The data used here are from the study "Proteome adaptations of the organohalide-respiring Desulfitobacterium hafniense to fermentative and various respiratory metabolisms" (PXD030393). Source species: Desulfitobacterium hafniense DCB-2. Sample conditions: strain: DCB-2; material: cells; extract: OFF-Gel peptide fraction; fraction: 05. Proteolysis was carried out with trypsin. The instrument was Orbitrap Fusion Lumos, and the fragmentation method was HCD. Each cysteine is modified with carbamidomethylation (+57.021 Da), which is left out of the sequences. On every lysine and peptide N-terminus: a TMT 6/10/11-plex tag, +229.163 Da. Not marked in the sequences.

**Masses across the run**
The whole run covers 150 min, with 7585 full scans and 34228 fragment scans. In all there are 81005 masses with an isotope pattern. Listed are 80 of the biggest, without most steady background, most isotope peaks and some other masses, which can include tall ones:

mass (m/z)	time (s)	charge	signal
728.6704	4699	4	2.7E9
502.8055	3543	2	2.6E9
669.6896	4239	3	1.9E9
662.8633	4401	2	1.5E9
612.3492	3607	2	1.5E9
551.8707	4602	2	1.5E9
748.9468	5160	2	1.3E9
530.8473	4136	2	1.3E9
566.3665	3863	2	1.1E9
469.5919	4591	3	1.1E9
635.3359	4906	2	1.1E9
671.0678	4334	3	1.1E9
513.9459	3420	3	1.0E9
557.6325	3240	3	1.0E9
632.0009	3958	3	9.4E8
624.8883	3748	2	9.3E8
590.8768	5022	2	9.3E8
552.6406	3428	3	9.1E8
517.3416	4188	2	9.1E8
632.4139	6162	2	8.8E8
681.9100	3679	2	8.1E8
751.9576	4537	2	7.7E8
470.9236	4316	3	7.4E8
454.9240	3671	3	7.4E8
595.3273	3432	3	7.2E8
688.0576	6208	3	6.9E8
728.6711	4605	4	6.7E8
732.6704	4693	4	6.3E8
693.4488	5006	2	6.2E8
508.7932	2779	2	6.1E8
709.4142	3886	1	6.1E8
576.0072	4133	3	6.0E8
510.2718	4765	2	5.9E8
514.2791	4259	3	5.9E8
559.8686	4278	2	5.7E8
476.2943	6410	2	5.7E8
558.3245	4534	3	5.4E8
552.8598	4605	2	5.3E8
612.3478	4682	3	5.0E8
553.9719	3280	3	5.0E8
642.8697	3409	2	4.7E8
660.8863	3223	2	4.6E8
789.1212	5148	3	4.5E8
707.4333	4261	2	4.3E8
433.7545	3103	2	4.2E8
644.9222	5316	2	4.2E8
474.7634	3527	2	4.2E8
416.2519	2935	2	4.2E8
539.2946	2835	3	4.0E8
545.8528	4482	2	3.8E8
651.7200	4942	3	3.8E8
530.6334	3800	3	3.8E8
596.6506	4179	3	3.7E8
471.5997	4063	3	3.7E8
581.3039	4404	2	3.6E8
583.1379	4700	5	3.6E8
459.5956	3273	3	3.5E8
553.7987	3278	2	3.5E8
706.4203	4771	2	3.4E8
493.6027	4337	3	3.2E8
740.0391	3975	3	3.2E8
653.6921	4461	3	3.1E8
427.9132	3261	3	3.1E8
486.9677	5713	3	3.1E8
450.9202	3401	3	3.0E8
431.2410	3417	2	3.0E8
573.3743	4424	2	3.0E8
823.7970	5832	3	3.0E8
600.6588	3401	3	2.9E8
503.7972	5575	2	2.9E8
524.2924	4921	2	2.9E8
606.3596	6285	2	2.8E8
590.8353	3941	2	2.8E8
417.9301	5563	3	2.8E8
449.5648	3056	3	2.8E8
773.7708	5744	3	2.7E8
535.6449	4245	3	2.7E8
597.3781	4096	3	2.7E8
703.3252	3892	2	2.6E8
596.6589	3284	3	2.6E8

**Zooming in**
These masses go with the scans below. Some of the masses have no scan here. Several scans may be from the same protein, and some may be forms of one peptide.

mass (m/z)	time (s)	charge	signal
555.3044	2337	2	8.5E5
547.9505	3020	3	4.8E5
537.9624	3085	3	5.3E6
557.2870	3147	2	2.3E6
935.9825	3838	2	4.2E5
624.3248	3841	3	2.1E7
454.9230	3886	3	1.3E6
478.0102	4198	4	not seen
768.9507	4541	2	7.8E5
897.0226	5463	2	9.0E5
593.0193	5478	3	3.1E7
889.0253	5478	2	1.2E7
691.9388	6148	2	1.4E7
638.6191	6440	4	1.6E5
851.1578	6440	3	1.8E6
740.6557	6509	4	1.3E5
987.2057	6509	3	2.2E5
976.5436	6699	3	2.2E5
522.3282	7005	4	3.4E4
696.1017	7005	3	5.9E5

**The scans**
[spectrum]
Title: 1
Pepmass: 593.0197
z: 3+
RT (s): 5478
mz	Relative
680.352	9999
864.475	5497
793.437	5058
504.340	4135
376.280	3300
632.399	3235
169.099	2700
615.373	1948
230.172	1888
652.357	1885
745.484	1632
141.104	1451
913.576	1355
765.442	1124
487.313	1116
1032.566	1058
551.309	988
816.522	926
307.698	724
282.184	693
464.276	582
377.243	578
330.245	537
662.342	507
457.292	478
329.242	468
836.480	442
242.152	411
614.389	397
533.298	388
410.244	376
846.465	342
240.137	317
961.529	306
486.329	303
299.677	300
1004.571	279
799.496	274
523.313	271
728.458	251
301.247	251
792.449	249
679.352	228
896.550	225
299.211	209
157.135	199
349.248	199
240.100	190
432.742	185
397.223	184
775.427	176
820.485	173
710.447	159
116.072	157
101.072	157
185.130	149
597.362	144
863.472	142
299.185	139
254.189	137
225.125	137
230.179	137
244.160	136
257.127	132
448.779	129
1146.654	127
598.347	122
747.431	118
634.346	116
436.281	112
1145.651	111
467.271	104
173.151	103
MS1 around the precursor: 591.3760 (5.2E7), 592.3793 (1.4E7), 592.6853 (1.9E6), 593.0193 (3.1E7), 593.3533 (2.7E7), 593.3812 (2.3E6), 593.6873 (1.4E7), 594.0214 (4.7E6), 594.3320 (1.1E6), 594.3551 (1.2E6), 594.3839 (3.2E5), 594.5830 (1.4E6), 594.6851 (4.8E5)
Identified fragments: 376.280 [y1 +K], 504.340 [y2 +Q], 632.399 [y3 +Q], 745.484 [y4 +L], 816.522 [y5 +A], 913.576 [y6 +P], 457.292 [y6^2], 377.243 [b1 +F], 464.276 [b2 +S], 551.309 [b3 +S], 680.352 [b4 +E], 793.437 [b5 +I], 864.475 [b6 +A], 961.529 [b7 +P], 1032.566 [b8 +A], 1145.651 [b9 +L], 486.329 [y2-H2O], 487.313 [y2-NH3], 244.160 [y2-NH3^2], 614.389 [y3-H2O], 615.373 [y3-NH3], 728.458 [y4-NH3], 799.496 [y5-NH3], 896.550 [y6-NH3], 448.779 [y6-NH3^2], 533.298 [b3-H2O], 662.342 [b4-H2O], 775.427 [b5-H2O], 846.465 [b6-H2O], 349.248 [a1], 436.281 [a2], 523.313 [a3], 652.357 [a4], 765.442 [a5], 836.480 [a6], 1004.571 [a8], 141.104 [int AP-CO], 157.135 [int IA-CO], 169.099 [int AP], 185.130 [int IA], 240.137 [int APA], 242.152 [int LQ], 257.127 [int QQ], 282.184 [int IAP], 410.244 [int PALQ], 101.072 [imm. Q], 230.172 [tag ion], 1146.654 [b9 iso1]
Best match: FSSEIAPALQQK, 0.99
From: Large ribosomal subunit protein uL5 (rplE, B8G1X8)

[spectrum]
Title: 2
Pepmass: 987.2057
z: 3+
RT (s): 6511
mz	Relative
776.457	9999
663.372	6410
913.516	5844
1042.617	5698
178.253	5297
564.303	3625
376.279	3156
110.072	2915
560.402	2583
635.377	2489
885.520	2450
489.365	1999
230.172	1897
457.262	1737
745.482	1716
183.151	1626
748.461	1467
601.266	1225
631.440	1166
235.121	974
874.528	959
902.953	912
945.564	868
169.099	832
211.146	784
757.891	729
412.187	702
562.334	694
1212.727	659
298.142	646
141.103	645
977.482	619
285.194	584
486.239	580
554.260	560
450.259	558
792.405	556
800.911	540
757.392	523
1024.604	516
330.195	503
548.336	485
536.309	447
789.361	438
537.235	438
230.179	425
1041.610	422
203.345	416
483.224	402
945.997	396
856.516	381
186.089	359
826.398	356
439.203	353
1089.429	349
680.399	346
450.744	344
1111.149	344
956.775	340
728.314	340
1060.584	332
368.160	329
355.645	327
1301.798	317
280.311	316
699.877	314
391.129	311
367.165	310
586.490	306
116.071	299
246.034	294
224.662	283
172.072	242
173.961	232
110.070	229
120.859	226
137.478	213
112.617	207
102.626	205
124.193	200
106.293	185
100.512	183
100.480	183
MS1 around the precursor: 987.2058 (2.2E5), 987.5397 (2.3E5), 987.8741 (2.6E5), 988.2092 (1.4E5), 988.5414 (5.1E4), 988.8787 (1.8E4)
Identified fragments: 376.279 [y1 +K], 489.365 [y2 +I], 560.402 [y3 +A], 631.440 [y4 +A], 745.482 [y5 +N], 874.528 [y6 +E], 945.564 [y7 +A], 1042.617 [y8 +P], 1212.727 [y10 +GL], 680.399 [y11^2 +F], 450.259 [b2 +GY], 564.303 [b3 +N], 663.372 [b4 +V], 776.457 [b5 +L], 913.516 [b6 +H], 457.262 [b6^2], 562.334 [b8^2 +PI], 699.877 [b10^2 +GW[Dioxidation]], 757.392 [b11^2 +D], 800.911 [b12^2 +S], 902.953 [b14^2 +FG], 856.516 [y6-H2O], 1024.604 [y8-H2O], 536.309 [a3], 635.377 [a4], 748.461 [a5], 885.520 [a6], 141.103 [int PA-CO], 169.099 [int PA], 183.151 [int PI-CO], 186.089 [int NA], 211.146 [int PI], 235.121 [int HP], 298.142 [int PAE], 391.129 [int GW[Dioxidation]D], 412.187 [int PAEN], 483.224 [int PAENA], 486.239 [int PIGW[Dioxidation]], 554.260 [int PAENAA], 601.266 [int PIGW[Dioxidation]D], 110.072 [imm. H], 230.172 [tag ion], 757.891 [b11^2 iso1]
Best match: GYNVLHPIGW[Dioxidation]DSFGLPAENAAIK, 0.85
From: Leucine--tRNA ligase (leuS, B8FUR3)

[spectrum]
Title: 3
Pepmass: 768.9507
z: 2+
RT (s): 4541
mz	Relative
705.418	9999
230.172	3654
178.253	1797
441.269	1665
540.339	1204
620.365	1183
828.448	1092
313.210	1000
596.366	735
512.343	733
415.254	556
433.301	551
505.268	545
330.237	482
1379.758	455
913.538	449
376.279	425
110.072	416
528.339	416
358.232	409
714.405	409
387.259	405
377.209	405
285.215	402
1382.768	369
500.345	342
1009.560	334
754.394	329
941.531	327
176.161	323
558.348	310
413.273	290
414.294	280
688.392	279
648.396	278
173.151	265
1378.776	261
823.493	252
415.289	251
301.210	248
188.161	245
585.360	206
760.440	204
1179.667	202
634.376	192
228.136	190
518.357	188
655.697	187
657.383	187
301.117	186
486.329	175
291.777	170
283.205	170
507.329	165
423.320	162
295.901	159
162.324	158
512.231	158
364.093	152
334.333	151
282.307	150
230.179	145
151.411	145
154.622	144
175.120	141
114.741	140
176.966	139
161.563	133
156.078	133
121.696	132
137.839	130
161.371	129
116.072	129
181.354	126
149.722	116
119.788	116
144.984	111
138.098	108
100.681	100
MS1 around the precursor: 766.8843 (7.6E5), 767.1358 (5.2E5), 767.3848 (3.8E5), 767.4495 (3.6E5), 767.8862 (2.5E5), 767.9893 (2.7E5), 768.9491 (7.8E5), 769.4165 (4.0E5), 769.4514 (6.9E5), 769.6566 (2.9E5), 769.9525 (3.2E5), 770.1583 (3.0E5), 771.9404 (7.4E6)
Identified fragments: 376.279 [y1 +K], 433.301 [y2 +G], 596.366 [y3 +Y], 823.493 [y5 +NI], 1009.560 [y7 +GE], 1179.667 [y9 +GI], 358.232 [b1 +Q], 415.254 [b2 +G], 528.339 [b3 +I], 585.360 [b4 +G], 714.405 [b5 +E], 828.448 [b6 +N], 941.531 [b7 +I], 415.289 [y2-H2O], 330.237 [a1], 387.259 [a2], 500.345 [a3], 913.538 [a7], 760.440 [precursor-NH3^2], 230.172 [tag ion]
Best match: QGIGENIYGK, 0.99
From: Phospho-2-dehydro-3-deoxyheptonate aldolase (Dhaf_2517, B8FUD1)

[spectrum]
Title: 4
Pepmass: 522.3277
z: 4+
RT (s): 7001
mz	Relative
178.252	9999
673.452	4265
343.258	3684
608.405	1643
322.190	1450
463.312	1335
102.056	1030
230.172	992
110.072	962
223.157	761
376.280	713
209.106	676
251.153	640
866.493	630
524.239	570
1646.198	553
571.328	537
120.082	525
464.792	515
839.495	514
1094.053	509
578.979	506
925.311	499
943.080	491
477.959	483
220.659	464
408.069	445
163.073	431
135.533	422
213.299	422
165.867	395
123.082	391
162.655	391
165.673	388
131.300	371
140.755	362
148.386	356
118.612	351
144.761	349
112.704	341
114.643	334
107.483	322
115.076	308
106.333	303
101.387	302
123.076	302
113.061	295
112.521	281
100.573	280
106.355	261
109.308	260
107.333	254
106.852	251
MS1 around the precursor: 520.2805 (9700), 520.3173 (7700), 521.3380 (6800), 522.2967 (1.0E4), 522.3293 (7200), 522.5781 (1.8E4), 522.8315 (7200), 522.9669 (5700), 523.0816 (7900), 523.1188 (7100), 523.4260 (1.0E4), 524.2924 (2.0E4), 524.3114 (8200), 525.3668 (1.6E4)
Identified fragments: 376.280 [y1 +K], 463.312 [y2 +S], 673.452 [y4 +PL], 343.258 [b1 +L], 608.405 [b4 +PPA], 866.493 [b6 +EE], 223.157 [y2-H2O^2], 322.190 [int IAH], 524.239 [int PPAEE], 102.056 [imm. E], 110.072 [imm. H], 230.172 [tag ion]
Best match: LPPAEEIIAHLPLSK, 0.90
From: Phospho-2-dehydro-3-deoxyheptonate aldolase (Dhaf_2517, B8FUD1)

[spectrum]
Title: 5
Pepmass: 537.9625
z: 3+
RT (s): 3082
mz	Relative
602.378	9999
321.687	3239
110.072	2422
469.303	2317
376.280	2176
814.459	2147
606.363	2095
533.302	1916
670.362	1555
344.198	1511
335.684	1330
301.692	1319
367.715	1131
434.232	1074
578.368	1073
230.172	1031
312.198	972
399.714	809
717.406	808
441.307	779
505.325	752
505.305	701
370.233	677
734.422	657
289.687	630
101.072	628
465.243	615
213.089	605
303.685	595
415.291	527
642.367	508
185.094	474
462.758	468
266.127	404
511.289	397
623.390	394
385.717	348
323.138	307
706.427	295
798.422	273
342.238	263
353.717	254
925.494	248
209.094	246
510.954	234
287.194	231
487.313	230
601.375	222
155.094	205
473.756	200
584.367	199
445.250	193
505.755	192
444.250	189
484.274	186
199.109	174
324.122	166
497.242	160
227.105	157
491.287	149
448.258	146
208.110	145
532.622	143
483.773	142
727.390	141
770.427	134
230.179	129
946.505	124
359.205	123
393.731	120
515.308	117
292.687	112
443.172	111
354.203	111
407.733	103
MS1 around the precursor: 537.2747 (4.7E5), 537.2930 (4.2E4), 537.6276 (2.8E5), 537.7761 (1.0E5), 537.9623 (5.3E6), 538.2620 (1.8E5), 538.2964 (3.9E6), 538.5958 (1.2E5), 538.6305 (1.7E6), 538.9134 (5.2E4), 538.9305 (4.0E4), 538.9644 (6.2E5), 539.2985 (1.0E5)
Identified fragments: 376.280 [y1 +K], 505.325 [y2 +E], 602.378 [y3 +P], 301.692 [y3^2], 717.406 [y4 +D], 359.205 [y4^2], 814.459 [y5 +P], 407.733 [y5^2], 287.194 [b1 +G], 434.232 [b2 +M[Oxidation]], 533.302 [b3 +V], 670.362 [b4 +H], 335.684 [b4^2], 798.422 [b5 +Q], 399.714 [b5^2], 505.755 [b7^2 +PD], 487.313 [y2-H2O], 584.367 [y3-H2O], 292.687 [y3-H2O^2], 925.494 [y6-NH3], 462.758 [y6-H2O^2], 370.233 [b2-CH4SO], 469.303 [b3-CH4SO], 606.363 [b4-CH4SO], 734.422 [b5-CH4SO], 946.505 [b7-CH4SO], 497.242 [b7-NH3^2], 505.305 [a3], 642.367 [a4], 770.427 [a5], 185.094 [int PD-CO], 199.109 [int PE-CO], 209.094 [int PE-H2O], 213.089 [int PD], 227.105 [int PE], 266.127 [int HQ], 101.072 [imm. Q], 110.072 [imm. H], 230.172 [tag ion]
Best match: GM[Oxidation]VHQPDPEK, 0.99
From: Phospho-2-dehydro-3-deoxyheptonate aldolase (Dhaf_2517, B8FUD1)

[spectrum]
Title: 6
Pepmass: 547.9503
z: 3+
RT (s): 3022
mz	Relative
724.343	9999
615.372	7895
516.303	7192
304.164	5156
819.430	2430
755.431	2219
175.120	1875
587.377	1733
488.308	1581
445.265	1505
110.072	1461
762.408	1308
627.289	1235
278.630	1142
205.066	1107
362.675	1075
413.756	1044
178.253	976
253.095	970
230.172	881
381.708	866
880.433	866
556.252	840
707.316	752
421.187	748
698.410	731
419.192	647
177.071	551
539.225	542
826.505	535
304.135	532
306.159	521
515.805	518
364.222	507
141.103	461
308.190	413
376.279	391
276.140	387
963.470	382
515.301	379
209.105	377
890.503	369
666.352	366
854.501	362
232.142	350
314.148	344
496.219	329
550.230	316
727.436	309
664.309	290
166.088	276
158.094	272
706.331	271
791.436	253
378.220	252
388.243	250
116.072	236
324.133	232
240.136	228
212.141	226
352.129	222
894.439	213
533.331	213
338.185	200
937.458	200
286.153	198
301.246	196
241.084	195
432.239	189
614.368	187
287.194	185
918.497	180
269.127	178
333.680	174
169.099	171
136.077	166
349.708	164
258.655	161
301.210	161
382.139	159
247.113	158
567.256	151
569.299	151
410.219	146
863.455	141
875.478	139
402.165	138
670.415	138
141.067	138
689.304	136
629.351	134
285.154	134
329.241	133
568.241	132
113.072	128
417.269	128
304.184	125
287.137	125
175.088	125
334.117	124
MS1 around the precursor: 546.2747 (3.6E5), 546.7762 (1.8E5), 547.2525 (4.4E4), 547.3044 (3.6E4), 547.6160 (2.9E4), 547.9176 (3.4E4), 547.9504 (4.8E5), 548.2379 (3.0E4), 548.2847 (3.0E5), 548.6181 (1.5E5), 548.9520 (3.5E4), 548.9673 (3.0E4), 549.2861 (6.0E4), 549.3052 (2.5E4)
Identified fragments: 175.120 [y1 +R], 304.164 [y2 +E], 419.192 [y3 +D], 556.252 [y4 +H], 278.630 [y4^2], 627.289 [y5 +A], 314.148 [y5^2], 724.343 [y6 +P], 362.675 [y6^2], 880.433 [y8 +GV], 287.194 [b1 +G], 388.243 [b2 +T], 445.265 [b3 +G], 516.303 [b4 +A], 615.372 [b5 +V], 762.408 [b6 +M[Oxidation]], 819.430 [b7 +G], 918.497 [b8 +V], 158.094 [y1-NH3], 286.153 [y2-H2O], 287.137 [y2-NH3], 402.165 [y3-NH3], 539.225 [y4-NH3], 706.331 [y6-H2O], 707.316 [y6-NH3], 963.470 [y9-CH4SO], 698.410 [b6-CH4SO], 755.431 [b7-CH4SO], 854.501 [b8-CH4SO], 417.269 [a3], 488.308 [a4], 587.377 [a5], 791.436 [a7], 890.503 [a8], 141.103 [int PA-CO], 169.099 [int PA], 177.071 [int M[Oxidation]G-CO], 205.066 [int M[Oxidation]G], 209.105 [int AH], 247.113 [int VM[Oxidation]], 253.095 [int HD], 304.135 [int VM[Oxidation]G], 306.159 [int PAH], 324.133 [int AHD], 382.139 [int HDE], 421.187 [int PAHD], 550.230 [int PAHDE], 110.072 [imm. H], 230.172 [tag ion]
Best match: GTGAVM[Oxidation]GVPAHDER, 0.99
From: Leucine--tRNA ligase (leuS, B8FUR3)

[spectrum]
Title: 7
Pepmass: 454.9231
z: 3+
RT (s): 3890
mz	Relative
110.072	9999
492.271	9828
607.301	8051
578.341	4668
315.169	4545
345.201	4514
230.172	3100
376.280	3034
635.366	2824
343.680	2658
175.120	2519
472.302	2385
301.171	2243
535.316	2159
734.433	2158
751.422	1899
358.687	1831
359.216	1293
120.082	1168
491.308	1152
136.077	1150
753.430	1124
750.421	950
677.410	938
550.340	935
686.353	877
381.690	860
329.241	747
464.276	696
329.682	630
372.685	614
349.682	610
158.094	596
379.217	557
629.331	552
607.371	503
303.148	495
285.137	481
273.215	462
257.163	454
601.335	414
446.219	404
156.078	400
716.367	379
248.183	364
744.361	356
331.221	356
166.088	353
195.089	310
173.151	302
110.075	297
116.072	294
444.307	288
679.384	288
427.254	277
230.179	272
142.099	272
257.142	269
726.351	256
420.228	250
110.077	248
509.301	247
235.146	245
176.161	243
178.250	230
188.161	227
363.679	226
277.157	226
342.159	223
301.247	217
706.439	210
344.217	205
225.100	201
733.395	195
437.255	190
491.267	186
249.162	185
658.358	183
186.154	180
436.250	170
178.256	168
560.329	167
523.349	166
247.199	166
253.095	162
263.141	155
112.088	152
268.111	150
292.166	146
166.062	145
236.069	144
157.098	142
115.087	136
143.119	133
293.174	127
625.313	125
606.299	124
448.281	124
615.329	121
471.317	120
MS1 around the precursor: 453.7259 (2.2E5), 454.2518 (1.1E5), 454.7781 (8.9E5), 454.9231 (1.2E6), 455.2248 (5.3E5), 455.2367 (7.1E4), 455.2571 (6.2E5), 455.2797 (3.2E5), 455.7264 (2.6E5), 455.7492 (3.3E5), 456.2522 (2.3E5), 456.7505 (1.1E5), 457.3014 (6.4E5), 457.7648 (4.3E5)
Identified fragments: 376.280 [y1 +K], 491.308 [y2 +D], 578.341 [y3 +S], 677.410 [y4 +V], 734.433 [y5 +G], 436.250 [y6^2 +H], 345.201 [b1 +D], 492.271 [b2 +F], 629.331 [b3 +H], 315.169 [b3^2], 686.353 [b4 +G], 343.680 [b4^2], 560.329 [y3-H2O], 464.276 [a2], 601.335 [a3], 658.358 [a4], 157.098 [int GV], 195.089 [int HG], 257.142 [int FH-CO], 285.137 [int FH], 342.159 [int FHG], 110.072 [imm. H], 120.082 [imm. F], 230.172 [tag ion]
Best match: DFHGVSDK, 0.99
From: Large ribosomal subunit protein uL5 (rplE, B8G1X8)

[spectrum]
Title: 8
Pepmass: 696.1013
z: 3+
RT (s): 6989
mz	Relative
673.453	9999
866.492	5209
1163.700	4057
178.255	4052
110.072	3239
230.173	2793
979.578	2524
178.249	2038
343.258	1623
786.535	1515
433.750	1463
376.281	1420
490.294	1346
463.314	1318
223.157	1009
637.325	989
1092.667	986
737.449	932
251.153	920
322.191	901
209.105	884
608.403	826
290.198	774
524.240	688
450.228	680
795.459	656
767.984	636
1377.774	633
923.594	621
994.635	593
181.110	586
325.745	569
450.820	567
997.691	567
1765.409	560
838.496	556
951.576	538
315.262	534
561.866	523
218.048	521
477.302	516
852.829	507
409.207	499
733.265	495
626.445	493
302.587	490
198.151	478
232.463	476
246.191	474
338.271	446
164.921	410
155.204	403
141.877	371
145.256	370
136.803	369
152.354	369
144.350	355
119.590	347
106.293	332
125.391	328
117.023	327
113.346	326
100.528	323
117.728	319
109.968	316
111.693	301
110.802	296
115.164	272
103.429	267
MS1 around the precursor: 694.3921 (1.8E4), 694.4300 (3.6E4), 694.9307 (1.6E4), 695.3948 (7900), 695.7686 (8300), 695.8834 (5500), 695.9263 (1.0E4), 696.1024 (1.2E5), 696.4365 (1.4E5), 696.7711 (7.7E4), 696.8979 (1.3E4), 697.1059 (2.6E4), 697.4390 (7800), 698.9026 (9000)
The same neutral mass as scan 4, at another charge and at about the same time. Shared peaks include scan 4's b1, b4, b6, y1, y2 and y4.
Identified fragments: 376.281 [y1 +K], 463.314 [y2 +S], 673.453 [y4 +PL], 786.535 [y5 +L], 923.594 [y6 +H], 994.635 [y7 +A], 343.258 [b1 +L], 608.403 [b4 +PPA], 737.449 [b5 +E], 866.492 [b6 +E], 979.578 [b7 +I], 1092.667 [b8 +I], 1163.700 [b9 +A], 223.157 [y2-H2O^2], 315.262 [a1], 838.496 [a6], 181.110 [int AH-CO], 209.105 [int AH], 251.153 [int HL], 322.191 [int IAH], 524.240 [int PPAEE], 637.325 [int PPAEEI], 110.072 [imm. H], 230.173 [tag ion]
Best match: LPPAEEIIAHLPLSK, 0.99
From: Phospho-2-dehydro-3-deoxyheptonate aldolase (Dhaf_2517, B8FUD1)

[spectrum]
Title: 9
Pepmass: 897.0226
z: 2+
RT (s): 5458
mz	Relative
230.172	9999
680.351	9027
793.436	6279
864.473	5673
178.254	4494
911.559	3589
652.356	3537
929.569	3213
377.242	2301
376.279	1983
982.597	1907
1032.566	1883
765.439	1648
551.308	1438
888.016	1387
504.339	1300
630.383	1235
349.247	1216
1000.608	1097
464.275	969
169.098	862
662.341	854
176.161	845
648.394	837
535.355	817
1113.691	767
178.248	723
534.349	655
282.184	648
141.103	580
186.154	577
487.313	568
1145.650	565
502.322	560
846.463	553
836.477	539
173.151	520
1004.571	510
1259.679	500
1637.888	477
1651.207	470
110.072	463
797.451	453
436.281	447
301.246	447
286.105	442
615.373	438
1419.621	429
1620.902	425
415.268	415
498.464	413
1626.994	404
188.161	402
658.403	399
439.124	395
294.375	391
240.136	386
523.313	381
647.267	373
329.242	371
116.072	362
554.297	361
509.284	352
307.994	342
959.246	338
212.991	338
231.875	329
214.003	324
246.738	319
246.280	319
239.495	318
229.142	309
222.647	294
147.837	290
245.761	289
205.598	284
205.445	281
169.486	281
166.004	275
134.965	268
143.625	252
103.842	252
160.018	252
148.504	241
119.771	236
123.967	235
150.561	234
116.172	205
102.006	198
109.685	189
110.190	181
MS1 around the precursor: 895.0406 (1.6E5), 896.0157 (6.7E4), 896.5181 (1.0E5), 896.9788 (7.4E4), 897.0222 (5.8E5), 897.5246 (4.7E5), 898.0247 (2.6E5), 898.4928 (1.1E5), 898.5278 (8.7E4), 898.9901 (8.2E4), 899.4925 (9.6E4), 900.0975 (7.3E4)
Identified fragments: no assignments
Best match: no confident match

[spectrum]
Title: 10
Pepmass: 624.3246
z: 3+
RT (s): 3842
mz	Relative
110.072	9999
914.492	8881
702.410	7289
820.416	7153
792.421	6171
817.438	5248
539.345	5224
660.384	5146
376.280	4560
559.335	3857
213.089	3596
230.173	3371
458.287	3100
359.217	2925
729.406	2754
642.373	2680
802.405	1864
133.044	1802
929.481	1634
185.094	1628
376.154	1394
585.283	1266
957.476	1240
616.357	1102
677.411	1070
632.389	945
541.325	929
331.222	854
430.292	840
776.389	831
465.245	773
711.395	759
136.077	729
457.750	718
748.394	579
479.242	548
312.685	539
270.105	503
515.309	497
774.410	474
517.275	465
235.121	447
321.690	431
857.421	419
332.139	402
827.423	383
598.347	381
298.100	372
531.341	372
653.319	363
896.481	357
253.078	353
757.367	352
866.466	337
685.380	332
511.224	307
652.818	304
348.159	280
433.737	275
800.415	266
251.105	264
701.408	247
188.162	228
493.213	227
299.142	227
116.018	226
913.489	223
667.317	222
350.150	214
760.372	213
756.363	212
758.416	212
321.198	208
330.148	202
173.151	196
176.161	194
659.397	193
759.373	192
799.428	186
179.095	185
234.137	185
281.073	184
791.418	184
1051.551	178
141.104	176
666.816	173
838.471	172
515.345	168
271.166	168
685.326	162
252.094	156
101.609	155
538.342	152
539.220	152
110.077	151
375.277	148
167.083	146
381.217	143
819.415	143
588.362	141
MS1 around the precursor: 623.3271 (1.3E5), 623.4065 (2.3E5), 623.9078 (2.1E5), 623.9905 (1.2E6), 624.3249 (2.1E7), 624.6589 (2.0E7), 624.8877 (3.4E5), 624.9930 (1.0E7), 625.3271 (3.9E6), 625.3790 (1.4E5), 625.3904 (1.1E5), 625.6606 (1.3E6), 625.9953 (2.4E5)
Identified fragments: 376.280 [y1 +K], 539.345 [y2 +Y], 702.410 [y3 +Y], 817.438 [y4 +D], 914.492 [y5 +P], 457.750 [y5^2], 1051.551 [y6 +H], 359.217 [b1 +E], 458.287 [b2 +V], 559.335 [b3 +T], 660.384 [b4 +T], 820.416 [b5 +C], 957.476 [b6 +H], 479.242 [b6^2], 585.283 [b8^2 +PD], 666.816 [b9^2 +Y], 685.380 [y3-NH3], 799.428 [y4-H2O], 800.415 [y4-NH3], 896.481 [y5-H2O], 517.275 [y6-H2O^2], 541.325 [b3-H2O], 642.373 [b4-H2O], 802.405 [b5-H2O], 331.222 [a1], 430.292 [a2], 531.341 [a3], 632.389 [a4], 792.421 [a5], 929.481 [a6], 185.094 [int PD-CO], 213.089 [int PD], 235.121 [int HP], 270.105 [int CH-CO], 298.100 [int CH], 350.150 [int HPD], 376.154 [int PDY], 539.220 [int PDYY], 110.072 [imm. H], 133.044 [imm. C(cam)], 136.077 [imm. Y], 230.173 [tag ion], 667.317 [b9^2 iso1]
Best match: EVTTCHPDYYK, 0.99
From: Leucine--tRNA ligase (leuS, B8FUR3)

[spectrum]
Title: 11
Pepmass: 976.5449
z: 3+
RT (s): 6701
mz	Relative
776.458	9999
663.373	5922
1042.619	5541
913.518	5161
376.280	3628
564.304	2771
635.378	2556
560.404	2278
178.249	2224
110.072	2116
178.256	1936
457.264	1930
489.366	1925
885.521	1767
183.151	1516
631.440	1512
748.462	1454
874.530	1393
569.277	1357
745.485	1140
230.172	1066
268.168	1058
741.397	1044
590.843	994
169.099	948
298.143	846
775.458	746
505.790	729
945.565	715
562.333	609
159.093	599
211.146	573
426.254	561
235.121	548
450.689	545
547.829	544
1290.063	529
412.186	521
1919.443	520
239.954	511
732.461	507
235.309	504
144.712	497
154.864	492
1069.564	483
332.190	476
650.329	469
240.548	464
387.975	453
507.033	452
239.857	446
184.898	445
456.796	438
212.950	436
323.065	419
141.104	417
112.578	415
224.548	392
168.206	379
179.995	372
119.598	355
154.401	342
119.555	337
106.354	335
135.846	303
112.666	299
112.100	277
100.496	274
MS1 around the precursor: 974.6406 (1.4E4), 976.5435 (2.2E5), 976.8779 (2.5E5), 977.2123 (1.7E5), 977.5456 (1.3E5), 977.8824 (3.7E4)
Compared with scan 2, the neutral mass is about 31.98 Da lighter. The peaks in common include scan 2's y1, y2, y3, y4, y5, y6, y7 and y8. Shifted by that mass, divided by the ion's charge: scan 2's b11^2 to 741.397.
Identified fragments: 376.280 [y1 +K], 489.366 [y2 +I], 560.404 [y3 +A], 631.440 [y4 +A], 745.485 [y5 +N], 874.530 [y6 +E], 945.565 [y7 +A], 1042.619 [y8 +P], 564.304 [b3 +GYN], 663.373 [b4 +V], 776.458 [b5 +L], 913.518 [b6 +H], 457.264 [b6^2], 505.790 [b7^2 +P], 562.333 [b8^2 +I], 590.843 [b9^2 +G], 741.397 [b11^2 +WD], 635.378 [a4], 748.462 [a5], 885.521 [a6], 141.104 [int PA-CO], 169.099 [int PA], 183.151 [int PI-CO], 211.146 [int PI], 235.121 [int HP], 268.168 [int PIG], 298.143 [int PAE], 412.186 [int PAEN], 569.277 [int PIGWD], 110.072 [imm. H], 159.093 [imm. W], 230.172 [tag ion]
Best match: GYNVLHPIGWDSFGLPAENAAIK, 0.99
From: Leucine--tRNA ligase (leuS, B8FUR3)

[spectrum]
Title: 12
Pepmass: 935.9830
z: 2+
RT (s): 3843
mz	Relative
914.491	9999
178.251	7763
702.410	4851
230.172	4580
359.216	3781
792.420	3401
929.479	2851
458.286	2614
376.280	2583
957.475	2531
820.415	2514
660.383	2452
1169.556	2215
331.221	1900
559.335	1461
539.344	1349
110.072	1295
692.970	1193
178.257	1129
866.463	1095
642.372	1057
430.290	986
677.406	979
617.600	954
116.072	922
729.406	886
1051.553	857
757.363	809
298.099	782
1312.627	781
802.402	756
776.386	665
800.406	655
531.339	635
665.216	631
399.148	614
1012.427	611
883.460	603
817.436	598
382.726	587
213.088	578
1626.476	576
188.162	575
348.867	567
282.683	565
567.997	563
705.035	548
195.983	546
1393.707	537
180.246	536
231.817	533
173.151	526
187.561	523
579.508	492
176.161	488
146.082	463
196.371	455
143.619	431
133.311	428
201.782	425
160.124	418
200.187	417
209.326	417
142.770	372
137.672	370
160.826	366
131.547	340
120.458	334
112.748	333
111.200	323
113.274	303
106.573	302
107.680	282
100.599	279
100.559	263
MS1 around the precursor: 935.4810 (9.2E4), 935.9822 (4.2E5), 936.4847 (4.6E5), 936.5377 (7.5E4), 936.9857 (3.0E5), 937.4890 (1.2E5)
Same neutral mass as scan 10, in a different charge state and at about the same time. Shared peaks include scan 10's b5, b6, y1, y2, y3, y4, y5 and y6.
Identified fragments: 376.280 [y1 +K], 539.344 [y2 +Y], 702.410 [y3 +Y], 817.436 [y4 +D], 914.491 [y5 +P], 1051.553 [y6 +H], 1312.627 [y8 +TC], 359.216 [b1 +E], 458.286 [b2 +V], 559.335 [b3 +T], 660.383 [b4 +T], 820.415 [b5 +C], 957.475 [b6 +H], 1169.556 [b8 +PD], 800.406 [y4-NH3], 642.372 [b4-H2O], 802.402 [b5-H2O], 331.221 [a1], 430.290 [a2], 531.339 [a3], 792.420 [a5], 929.479 [a6], 213.088 [int PD], 298.099 [int CH], 399.148 [int TCH], 110.072 [imm. H], 230.172 [tag ion]
Best match: EVTTCHPDYYK, 0.99
From: Leucine--tRNA ligase (leuS, B8FUR3)

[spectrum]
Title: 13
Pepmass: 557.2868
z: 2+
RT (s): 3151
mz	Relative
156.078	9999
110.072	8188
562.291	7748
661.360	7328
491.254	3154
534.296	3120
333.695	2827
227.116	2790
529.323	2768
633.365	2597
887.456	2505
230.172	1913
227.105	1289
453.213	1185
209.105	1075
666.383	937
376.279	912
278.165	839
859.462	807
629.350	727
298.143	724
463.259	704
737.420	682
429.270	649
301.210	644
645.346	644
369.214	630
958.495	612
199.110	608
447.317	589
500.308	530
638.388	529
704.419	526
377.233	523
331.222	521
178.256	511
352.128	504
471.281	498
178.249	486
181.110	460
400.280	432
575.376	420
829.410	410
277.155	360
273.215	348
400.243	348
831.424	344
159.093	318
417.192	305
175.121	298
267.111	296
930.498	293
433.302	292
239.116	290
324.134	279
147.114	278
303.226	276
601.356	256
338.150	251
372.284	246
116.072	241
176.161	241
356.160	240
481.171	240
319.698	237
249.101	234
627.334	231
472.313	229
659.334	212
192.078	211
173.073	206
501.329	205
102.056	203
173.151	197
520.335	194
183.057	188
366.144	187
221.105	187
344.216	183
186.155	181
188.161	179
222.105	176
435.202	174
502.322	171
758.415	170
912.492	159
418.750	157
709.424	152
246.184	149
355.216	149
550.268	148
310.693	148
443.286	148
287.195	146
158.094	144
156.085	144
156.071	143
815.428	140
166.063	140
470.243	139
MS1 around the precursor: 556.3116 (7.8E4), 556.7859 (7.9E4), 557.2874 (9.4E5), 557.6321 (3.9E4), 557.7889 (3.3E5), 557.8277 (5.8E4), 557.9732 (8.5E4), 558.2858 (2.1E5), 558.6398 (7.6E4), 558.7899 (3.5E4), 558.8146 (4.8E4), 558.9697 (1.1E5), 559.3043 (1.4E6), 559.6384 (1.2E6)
Identified fragments: 156.078 [y1 +H], 227.116 [y2 +A], 356.160 [y3 +E], 453.213 [y4 +P], 331.222 [b1 +T], 491.254 [b2 +C], 562.291 [b3 +A], 661.360 [b4 +V], 758.415 [b5 +P], 887.456 [b6 +E], 958.495 [b7 +A], 209.105 [y2-H2O], 338.150 [y3-H2O], 435.202 [y4-H2O], 303.226 [a1], 463.259 [a2], 534.296 [a3], 633.365 [a4], 859.462 [a6], 930.498 [a7], 199.110 [int PE-CO], 227.105 [int PE], 298.143 [int PEA], 102.056 [imm. E], 110.072 [imm. H], 230.172 [tag ion]
Best match: TCAVPEAH, 0.99
From: Threonine/serine exporter-like N-terminal domain-containing protein (Dhaf_0768, B8FW46)

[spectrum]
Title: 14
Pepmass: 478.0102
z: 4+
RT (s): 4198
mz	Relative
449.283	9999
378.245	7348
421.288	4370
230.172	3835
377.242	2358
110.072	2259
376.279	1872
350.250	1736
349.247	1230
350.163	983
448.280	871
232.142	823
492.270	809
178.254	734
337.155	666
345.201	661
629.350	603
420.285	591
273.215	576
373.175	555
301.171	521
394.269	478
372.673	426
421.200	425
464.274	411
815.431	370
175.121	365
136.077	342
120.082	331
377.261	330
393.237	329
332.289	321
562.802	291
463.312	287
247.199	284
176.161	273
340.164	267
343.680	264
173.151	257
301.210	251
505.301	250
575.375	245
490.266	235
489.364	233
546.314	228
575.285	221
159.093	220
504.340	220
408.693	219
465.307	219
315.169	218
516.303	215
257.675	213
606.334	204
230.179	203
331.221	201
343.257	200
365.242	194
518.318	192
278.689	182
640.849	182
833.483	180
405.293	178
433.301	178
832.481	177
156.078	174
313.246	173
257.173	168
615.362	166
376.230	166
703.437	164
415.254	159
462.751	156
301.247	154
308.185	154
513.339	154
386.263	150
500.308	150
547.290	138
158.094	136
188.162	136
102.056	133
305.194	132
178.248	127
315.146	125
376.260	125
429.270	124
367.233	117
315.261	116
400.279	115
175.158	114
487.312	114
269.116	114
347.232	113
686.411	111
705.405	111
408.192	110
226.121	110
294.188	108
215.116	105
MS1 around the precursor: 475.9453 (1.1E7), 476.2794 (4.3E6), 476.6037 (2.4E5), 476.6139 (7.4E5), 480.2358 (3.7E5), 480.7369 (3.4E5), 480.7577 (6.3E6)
Compared with scan 7, the neutral mass is about 546.26 Da heavier. Shared peaks include scan 7's b1, b2, b3^2 and b4^2.
Identified fragments: 175.121 [y1 +R], 232.142 [y2 +G], 308.185 [y6^3], 562.802 [y8^2 +SD], 640.849 [y10^2 +GV], 345.201 [b1 +D], 492.270 [b2 +F], 315.169 [b3^2 +H], 343.680 [b4^2 +G], 158.094 [y1-NH3], 215.116 [y2-NH3], 464.274 [a2], 110.072 [imm. H], 120.082 [imm. F], 230.172 [tag ion]
Best match: DFHGVSDKAFDGR, 0.70
From: Large ribosomal subunit protein uL5 (rplE, B8G1X8), if the peptide is right

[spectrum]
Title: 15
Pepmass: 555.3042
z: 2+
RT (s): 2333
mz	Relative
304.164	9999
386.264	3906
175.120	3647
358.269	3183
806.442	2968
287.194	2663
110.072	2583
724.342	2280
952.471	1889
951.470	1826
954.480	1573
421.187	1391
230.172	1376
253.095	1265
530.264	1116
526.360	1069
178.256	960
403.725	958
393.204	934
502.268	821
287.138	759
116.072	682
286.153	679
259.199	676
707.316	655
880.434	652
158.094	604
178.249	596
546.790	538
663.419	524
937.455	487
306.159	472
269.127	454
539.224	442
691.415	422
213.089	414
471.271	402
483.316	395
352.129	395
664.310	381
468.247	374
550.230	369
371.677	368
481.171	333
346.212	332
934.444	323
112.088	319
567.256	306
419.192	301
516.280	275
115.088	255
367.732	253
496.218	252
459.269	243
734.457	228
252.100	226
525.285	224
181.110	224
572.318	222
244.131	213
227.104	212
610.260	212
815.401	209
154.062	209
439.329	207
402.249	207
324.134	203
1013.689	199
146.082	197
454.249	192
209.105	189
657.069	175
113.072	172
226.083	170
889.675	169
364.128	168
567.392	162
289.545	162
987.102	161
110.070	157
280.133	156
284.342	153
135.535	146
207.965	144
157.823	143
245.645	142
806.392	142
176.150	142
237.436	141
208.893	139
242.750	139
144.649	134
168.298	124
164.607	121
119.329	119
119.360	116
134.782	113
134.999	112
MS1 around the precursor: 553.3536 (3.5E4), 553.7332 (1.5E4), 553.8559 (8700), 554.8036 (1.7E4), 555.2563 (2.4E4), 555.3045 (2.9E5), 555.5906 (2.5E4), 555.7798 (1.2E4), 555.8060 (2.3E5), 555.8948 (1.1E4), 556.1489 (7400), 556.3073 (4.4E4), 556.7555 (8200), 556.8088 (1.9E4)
Against scan 6, the neutral mass is about 532.24 Da lighter. Recurring here: scan 6's b1, y1, y2, y3 and y6. Moved by the same mass: that scan's b8 to 386.264 (b2 here).
Identified fragments: 175.120 [y1 +R], 304.164 [y2 +E], 419.192 [y3 +D], 724.342 [y6 +PAH], 287.194 [b1 +G], 386.264 [b2 +V], 483.316 [b3 +P], 691.415 [b5 +AH], 346.212 [b5^2], 806.442 [b6 +D], 403.725 [b6^2], 468.247 [b7^2 +E], 158.094 [y1-NH3], 286.153 [y2-H2O], 287.138 [y2-NH3], 539.224 [y4-NH3], 610.260 [y5-NH3], 707.316 [y6-NH3], 806.392 [y7-NH3], 259.199 [a1], 358.269 [a2], 663.419 [a5], 546.790 [precursor-NH3^2], 181.110 [int AH-CO], 209.105 [int AH], 253.095 [int HD], 306.159 [int PAH], 324.134 [int AHD], 421.187 [int PAHD], 550.230 [int PAHDE], 110.072 [imm. H], 112.088 [imm. R-NH3], 230.172 [tag ion]
Best match: GVPAHDER, 0.98
From: Leucine--tRNA ligase (leuS, B8FUR3)

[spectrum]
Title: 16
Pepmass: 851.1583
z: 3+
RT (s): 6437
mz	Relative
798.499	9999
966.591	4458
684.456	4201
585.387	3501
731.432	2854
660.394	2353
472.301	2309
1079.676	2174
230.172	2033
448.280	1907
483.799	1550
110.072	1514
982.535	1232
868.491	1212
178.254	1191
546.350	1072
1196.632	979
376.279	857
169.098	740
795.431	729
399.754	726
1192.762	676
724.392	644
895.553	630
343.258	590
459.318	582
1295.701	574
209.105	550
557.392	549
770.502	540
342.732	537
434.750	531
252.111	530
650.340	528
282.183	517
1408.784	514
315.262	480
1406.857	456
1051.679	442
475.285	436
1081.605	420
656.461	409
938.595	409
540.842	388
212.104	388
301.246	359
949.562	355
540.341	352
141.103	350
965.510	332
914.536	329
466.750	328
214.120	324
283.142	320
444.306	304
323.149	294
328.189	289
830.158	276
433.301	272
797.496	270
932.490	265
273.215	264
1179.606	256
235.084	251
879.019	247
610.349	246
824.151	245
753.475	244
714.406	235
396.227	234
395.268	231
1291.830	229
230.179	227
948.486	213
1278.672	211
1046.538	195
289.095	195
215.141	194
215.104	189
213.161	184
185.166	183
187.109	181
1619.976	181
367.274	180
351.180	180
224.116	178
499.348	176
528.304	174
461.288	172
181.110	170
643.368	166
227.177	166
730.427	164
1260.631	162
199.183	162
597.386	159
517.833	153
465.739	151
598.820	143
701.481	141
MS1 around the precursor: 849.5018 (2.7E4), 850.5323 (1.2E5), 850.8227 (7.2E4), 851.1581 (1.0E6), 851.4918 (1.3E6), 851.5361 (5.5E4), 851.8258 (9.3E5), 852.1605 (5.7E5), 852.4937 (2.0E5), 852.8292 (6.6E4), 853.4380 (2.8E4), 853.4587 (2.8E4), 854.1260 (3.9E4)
Identified fragments: 376.279 [y1 +K], 610.349 [y3 +SM[Oxidation]], 724.392 [y4 +N], 795.431 [y5 +A], 932.490 [y6 +H], 466.750 [y6^2], 1046.538 [y7 +N], 1260.631 [y9 +DV], 343.258 [b1 +L], 472.301 [b2 +E], 585.387 [b3 +L], 684.456 [b4 +V], 798.499 [b5 +N], 895.553 [b6 +P], 966.591 [b7 +A], 1079.676 [b8 +I], 1192.762 [b9 +I], 1291.830 [b10 +V], 1406.857 [b11 +D], 1619.976 [b13 +VN], 879.019 [b14^2 +H], 914.536 [b15^2 +A], 459.318 [y2-CH4SO], 546.350 [y3-CH4SO], 660.394 [y4-CH4SO], 731.432 [y5-CH4SO], 868.491 [y6-CH4SO], 434.750 [y6-CH4SO^2], 982.535 [y7-CH4SO], 1081.605 [y8-CH4SO], 1196.632 [y9-CH4SO], 1295.701 [y10-CH4SO], 1408.784 [y11-CH4SO], 949.562 [b7-NH3], 315.262 [a1], 444.306 [a2], 557.392 [a3], 656.461 [a4], 770.502 [a5], 938.595 [a7], 1051.679 [a8], 141.103 [int PA-CO], 169.098 [int PA], 181.110 [int HA-CO], 185.166 [int LV-CO], 187.109 [int VD-CO], 199.183 [int II-CO], 209.105 [int HA], 212.104 [int NP], 213.161 [int LV], 214.120 [int VN], 215.104 [int VD], 224.116 [int NH-CO], 227.177 [int II], 252.111 [int NH], 282.183 [int PAI], 283.142 [int NPA], 323.149 [int NHA], 328.189 [int IVD], 351.180 [int VNH], 395.268 [int PAII], 396.227 [int NPAI], 110.072 [imm. H], 230.172 [tag ion]
Best match: LELVNPAIIVDVNHANSM[Oxidation]K, 0.99
From: Phospho-2-dehydro-3-deoxyheptonate aldolase (Dhaf_2517, B8FUD1)

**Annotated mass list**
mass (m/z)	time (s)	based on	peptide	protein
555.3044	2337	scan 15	GVPAHDER	leuS
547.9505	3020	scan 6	GTGAVM[Oxidation]GVPAHDER	leuS
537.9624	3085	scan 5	GM[Oxidation]VHQPDPEK	Phospho-2-dehydro-3-deoxyheptonate aldolase (B8FUD1)
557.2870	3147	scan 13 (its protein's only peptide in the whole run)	TCAVPEAH	Threonine/serine exporter-like N-terminal domain-containing protein (B8FW46) (rests on one peptide)
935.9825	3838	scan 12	EVTTCHPDYYK	leuS
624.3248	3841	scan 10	EVTTCHPDYYK	leuS
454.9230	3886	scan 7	DFHGVSDK	rplE
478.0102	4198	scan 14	DFHGVSDKAFDGR (uncertain)	rplE, if the peptide is right
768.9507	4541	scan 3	QGIGENIYGK	Phospho-2-dehydro-3-deoxyheptonate aldolase (B8FUD1)
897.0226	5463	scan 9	no label	-
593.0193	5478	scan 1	FSSEIAPALQQK	rplE
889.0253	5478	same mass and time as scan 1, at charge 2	FSSEIAPALQQK	rplE
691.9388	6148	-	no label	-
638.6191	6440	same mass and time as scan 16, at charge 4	LELVNPAIIVDVNHANSM[Oxidation]K	Phospho-2-dehydro-3-deoxyheptonate aldolase (B8FUD1)
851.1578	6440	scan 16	LELVNPAIIVDVNHANSM[Oxidation]K	Phospho-2-dehydro-3-deoxyheptonate aldolase (B8FUD1)
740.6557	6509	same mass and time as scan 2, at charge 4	GYNVLHPIGW[Dioxidation]DSFGLPAENAAIK	leuS
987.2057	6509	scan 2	GYNVLHPIGW[Dioxidation]DSFGLPAENAAIK	leuS
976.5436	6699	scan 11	GYNVLHPIGWDSFGLPAENAAIK	leuS
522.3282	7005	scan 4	LPPAEEIIAHLPLSK	Phospho-2-dehydro-3-deoxyheptonate aldolase (B8FUD1)
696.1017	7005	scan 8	LPPAEEIIAHLPLSK	Phospho-2-dehydro-3-deoxyheptonate aldolase (B8FUD1)

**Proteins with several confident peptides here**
- Scans 1 and 7: 2 peptides of Large ribosomal subunit protein uL5 (rplE, B8G1X8). These scans cover residues 8-19 and 113-120 of its 179 residues. Scan 14 may belong here too.
- Scans 2, 6, 10, 11, 12 and 15: 4 peptides of Leucine--tRNA ligase (leuS, B8FUR3). These scans cover residues 70-92, 124-134 and 334-347 of its 827 residues.
- Scans 3, 4, 5, 8 and 16: 4 peptides of Phospho-2-dehydro-3-deoxyheptonate aldolase (Dhaf_2517, B8FUD1). These scans cover residues 9-23, 100-109, 252-270 and 310-319 of its 342 residues.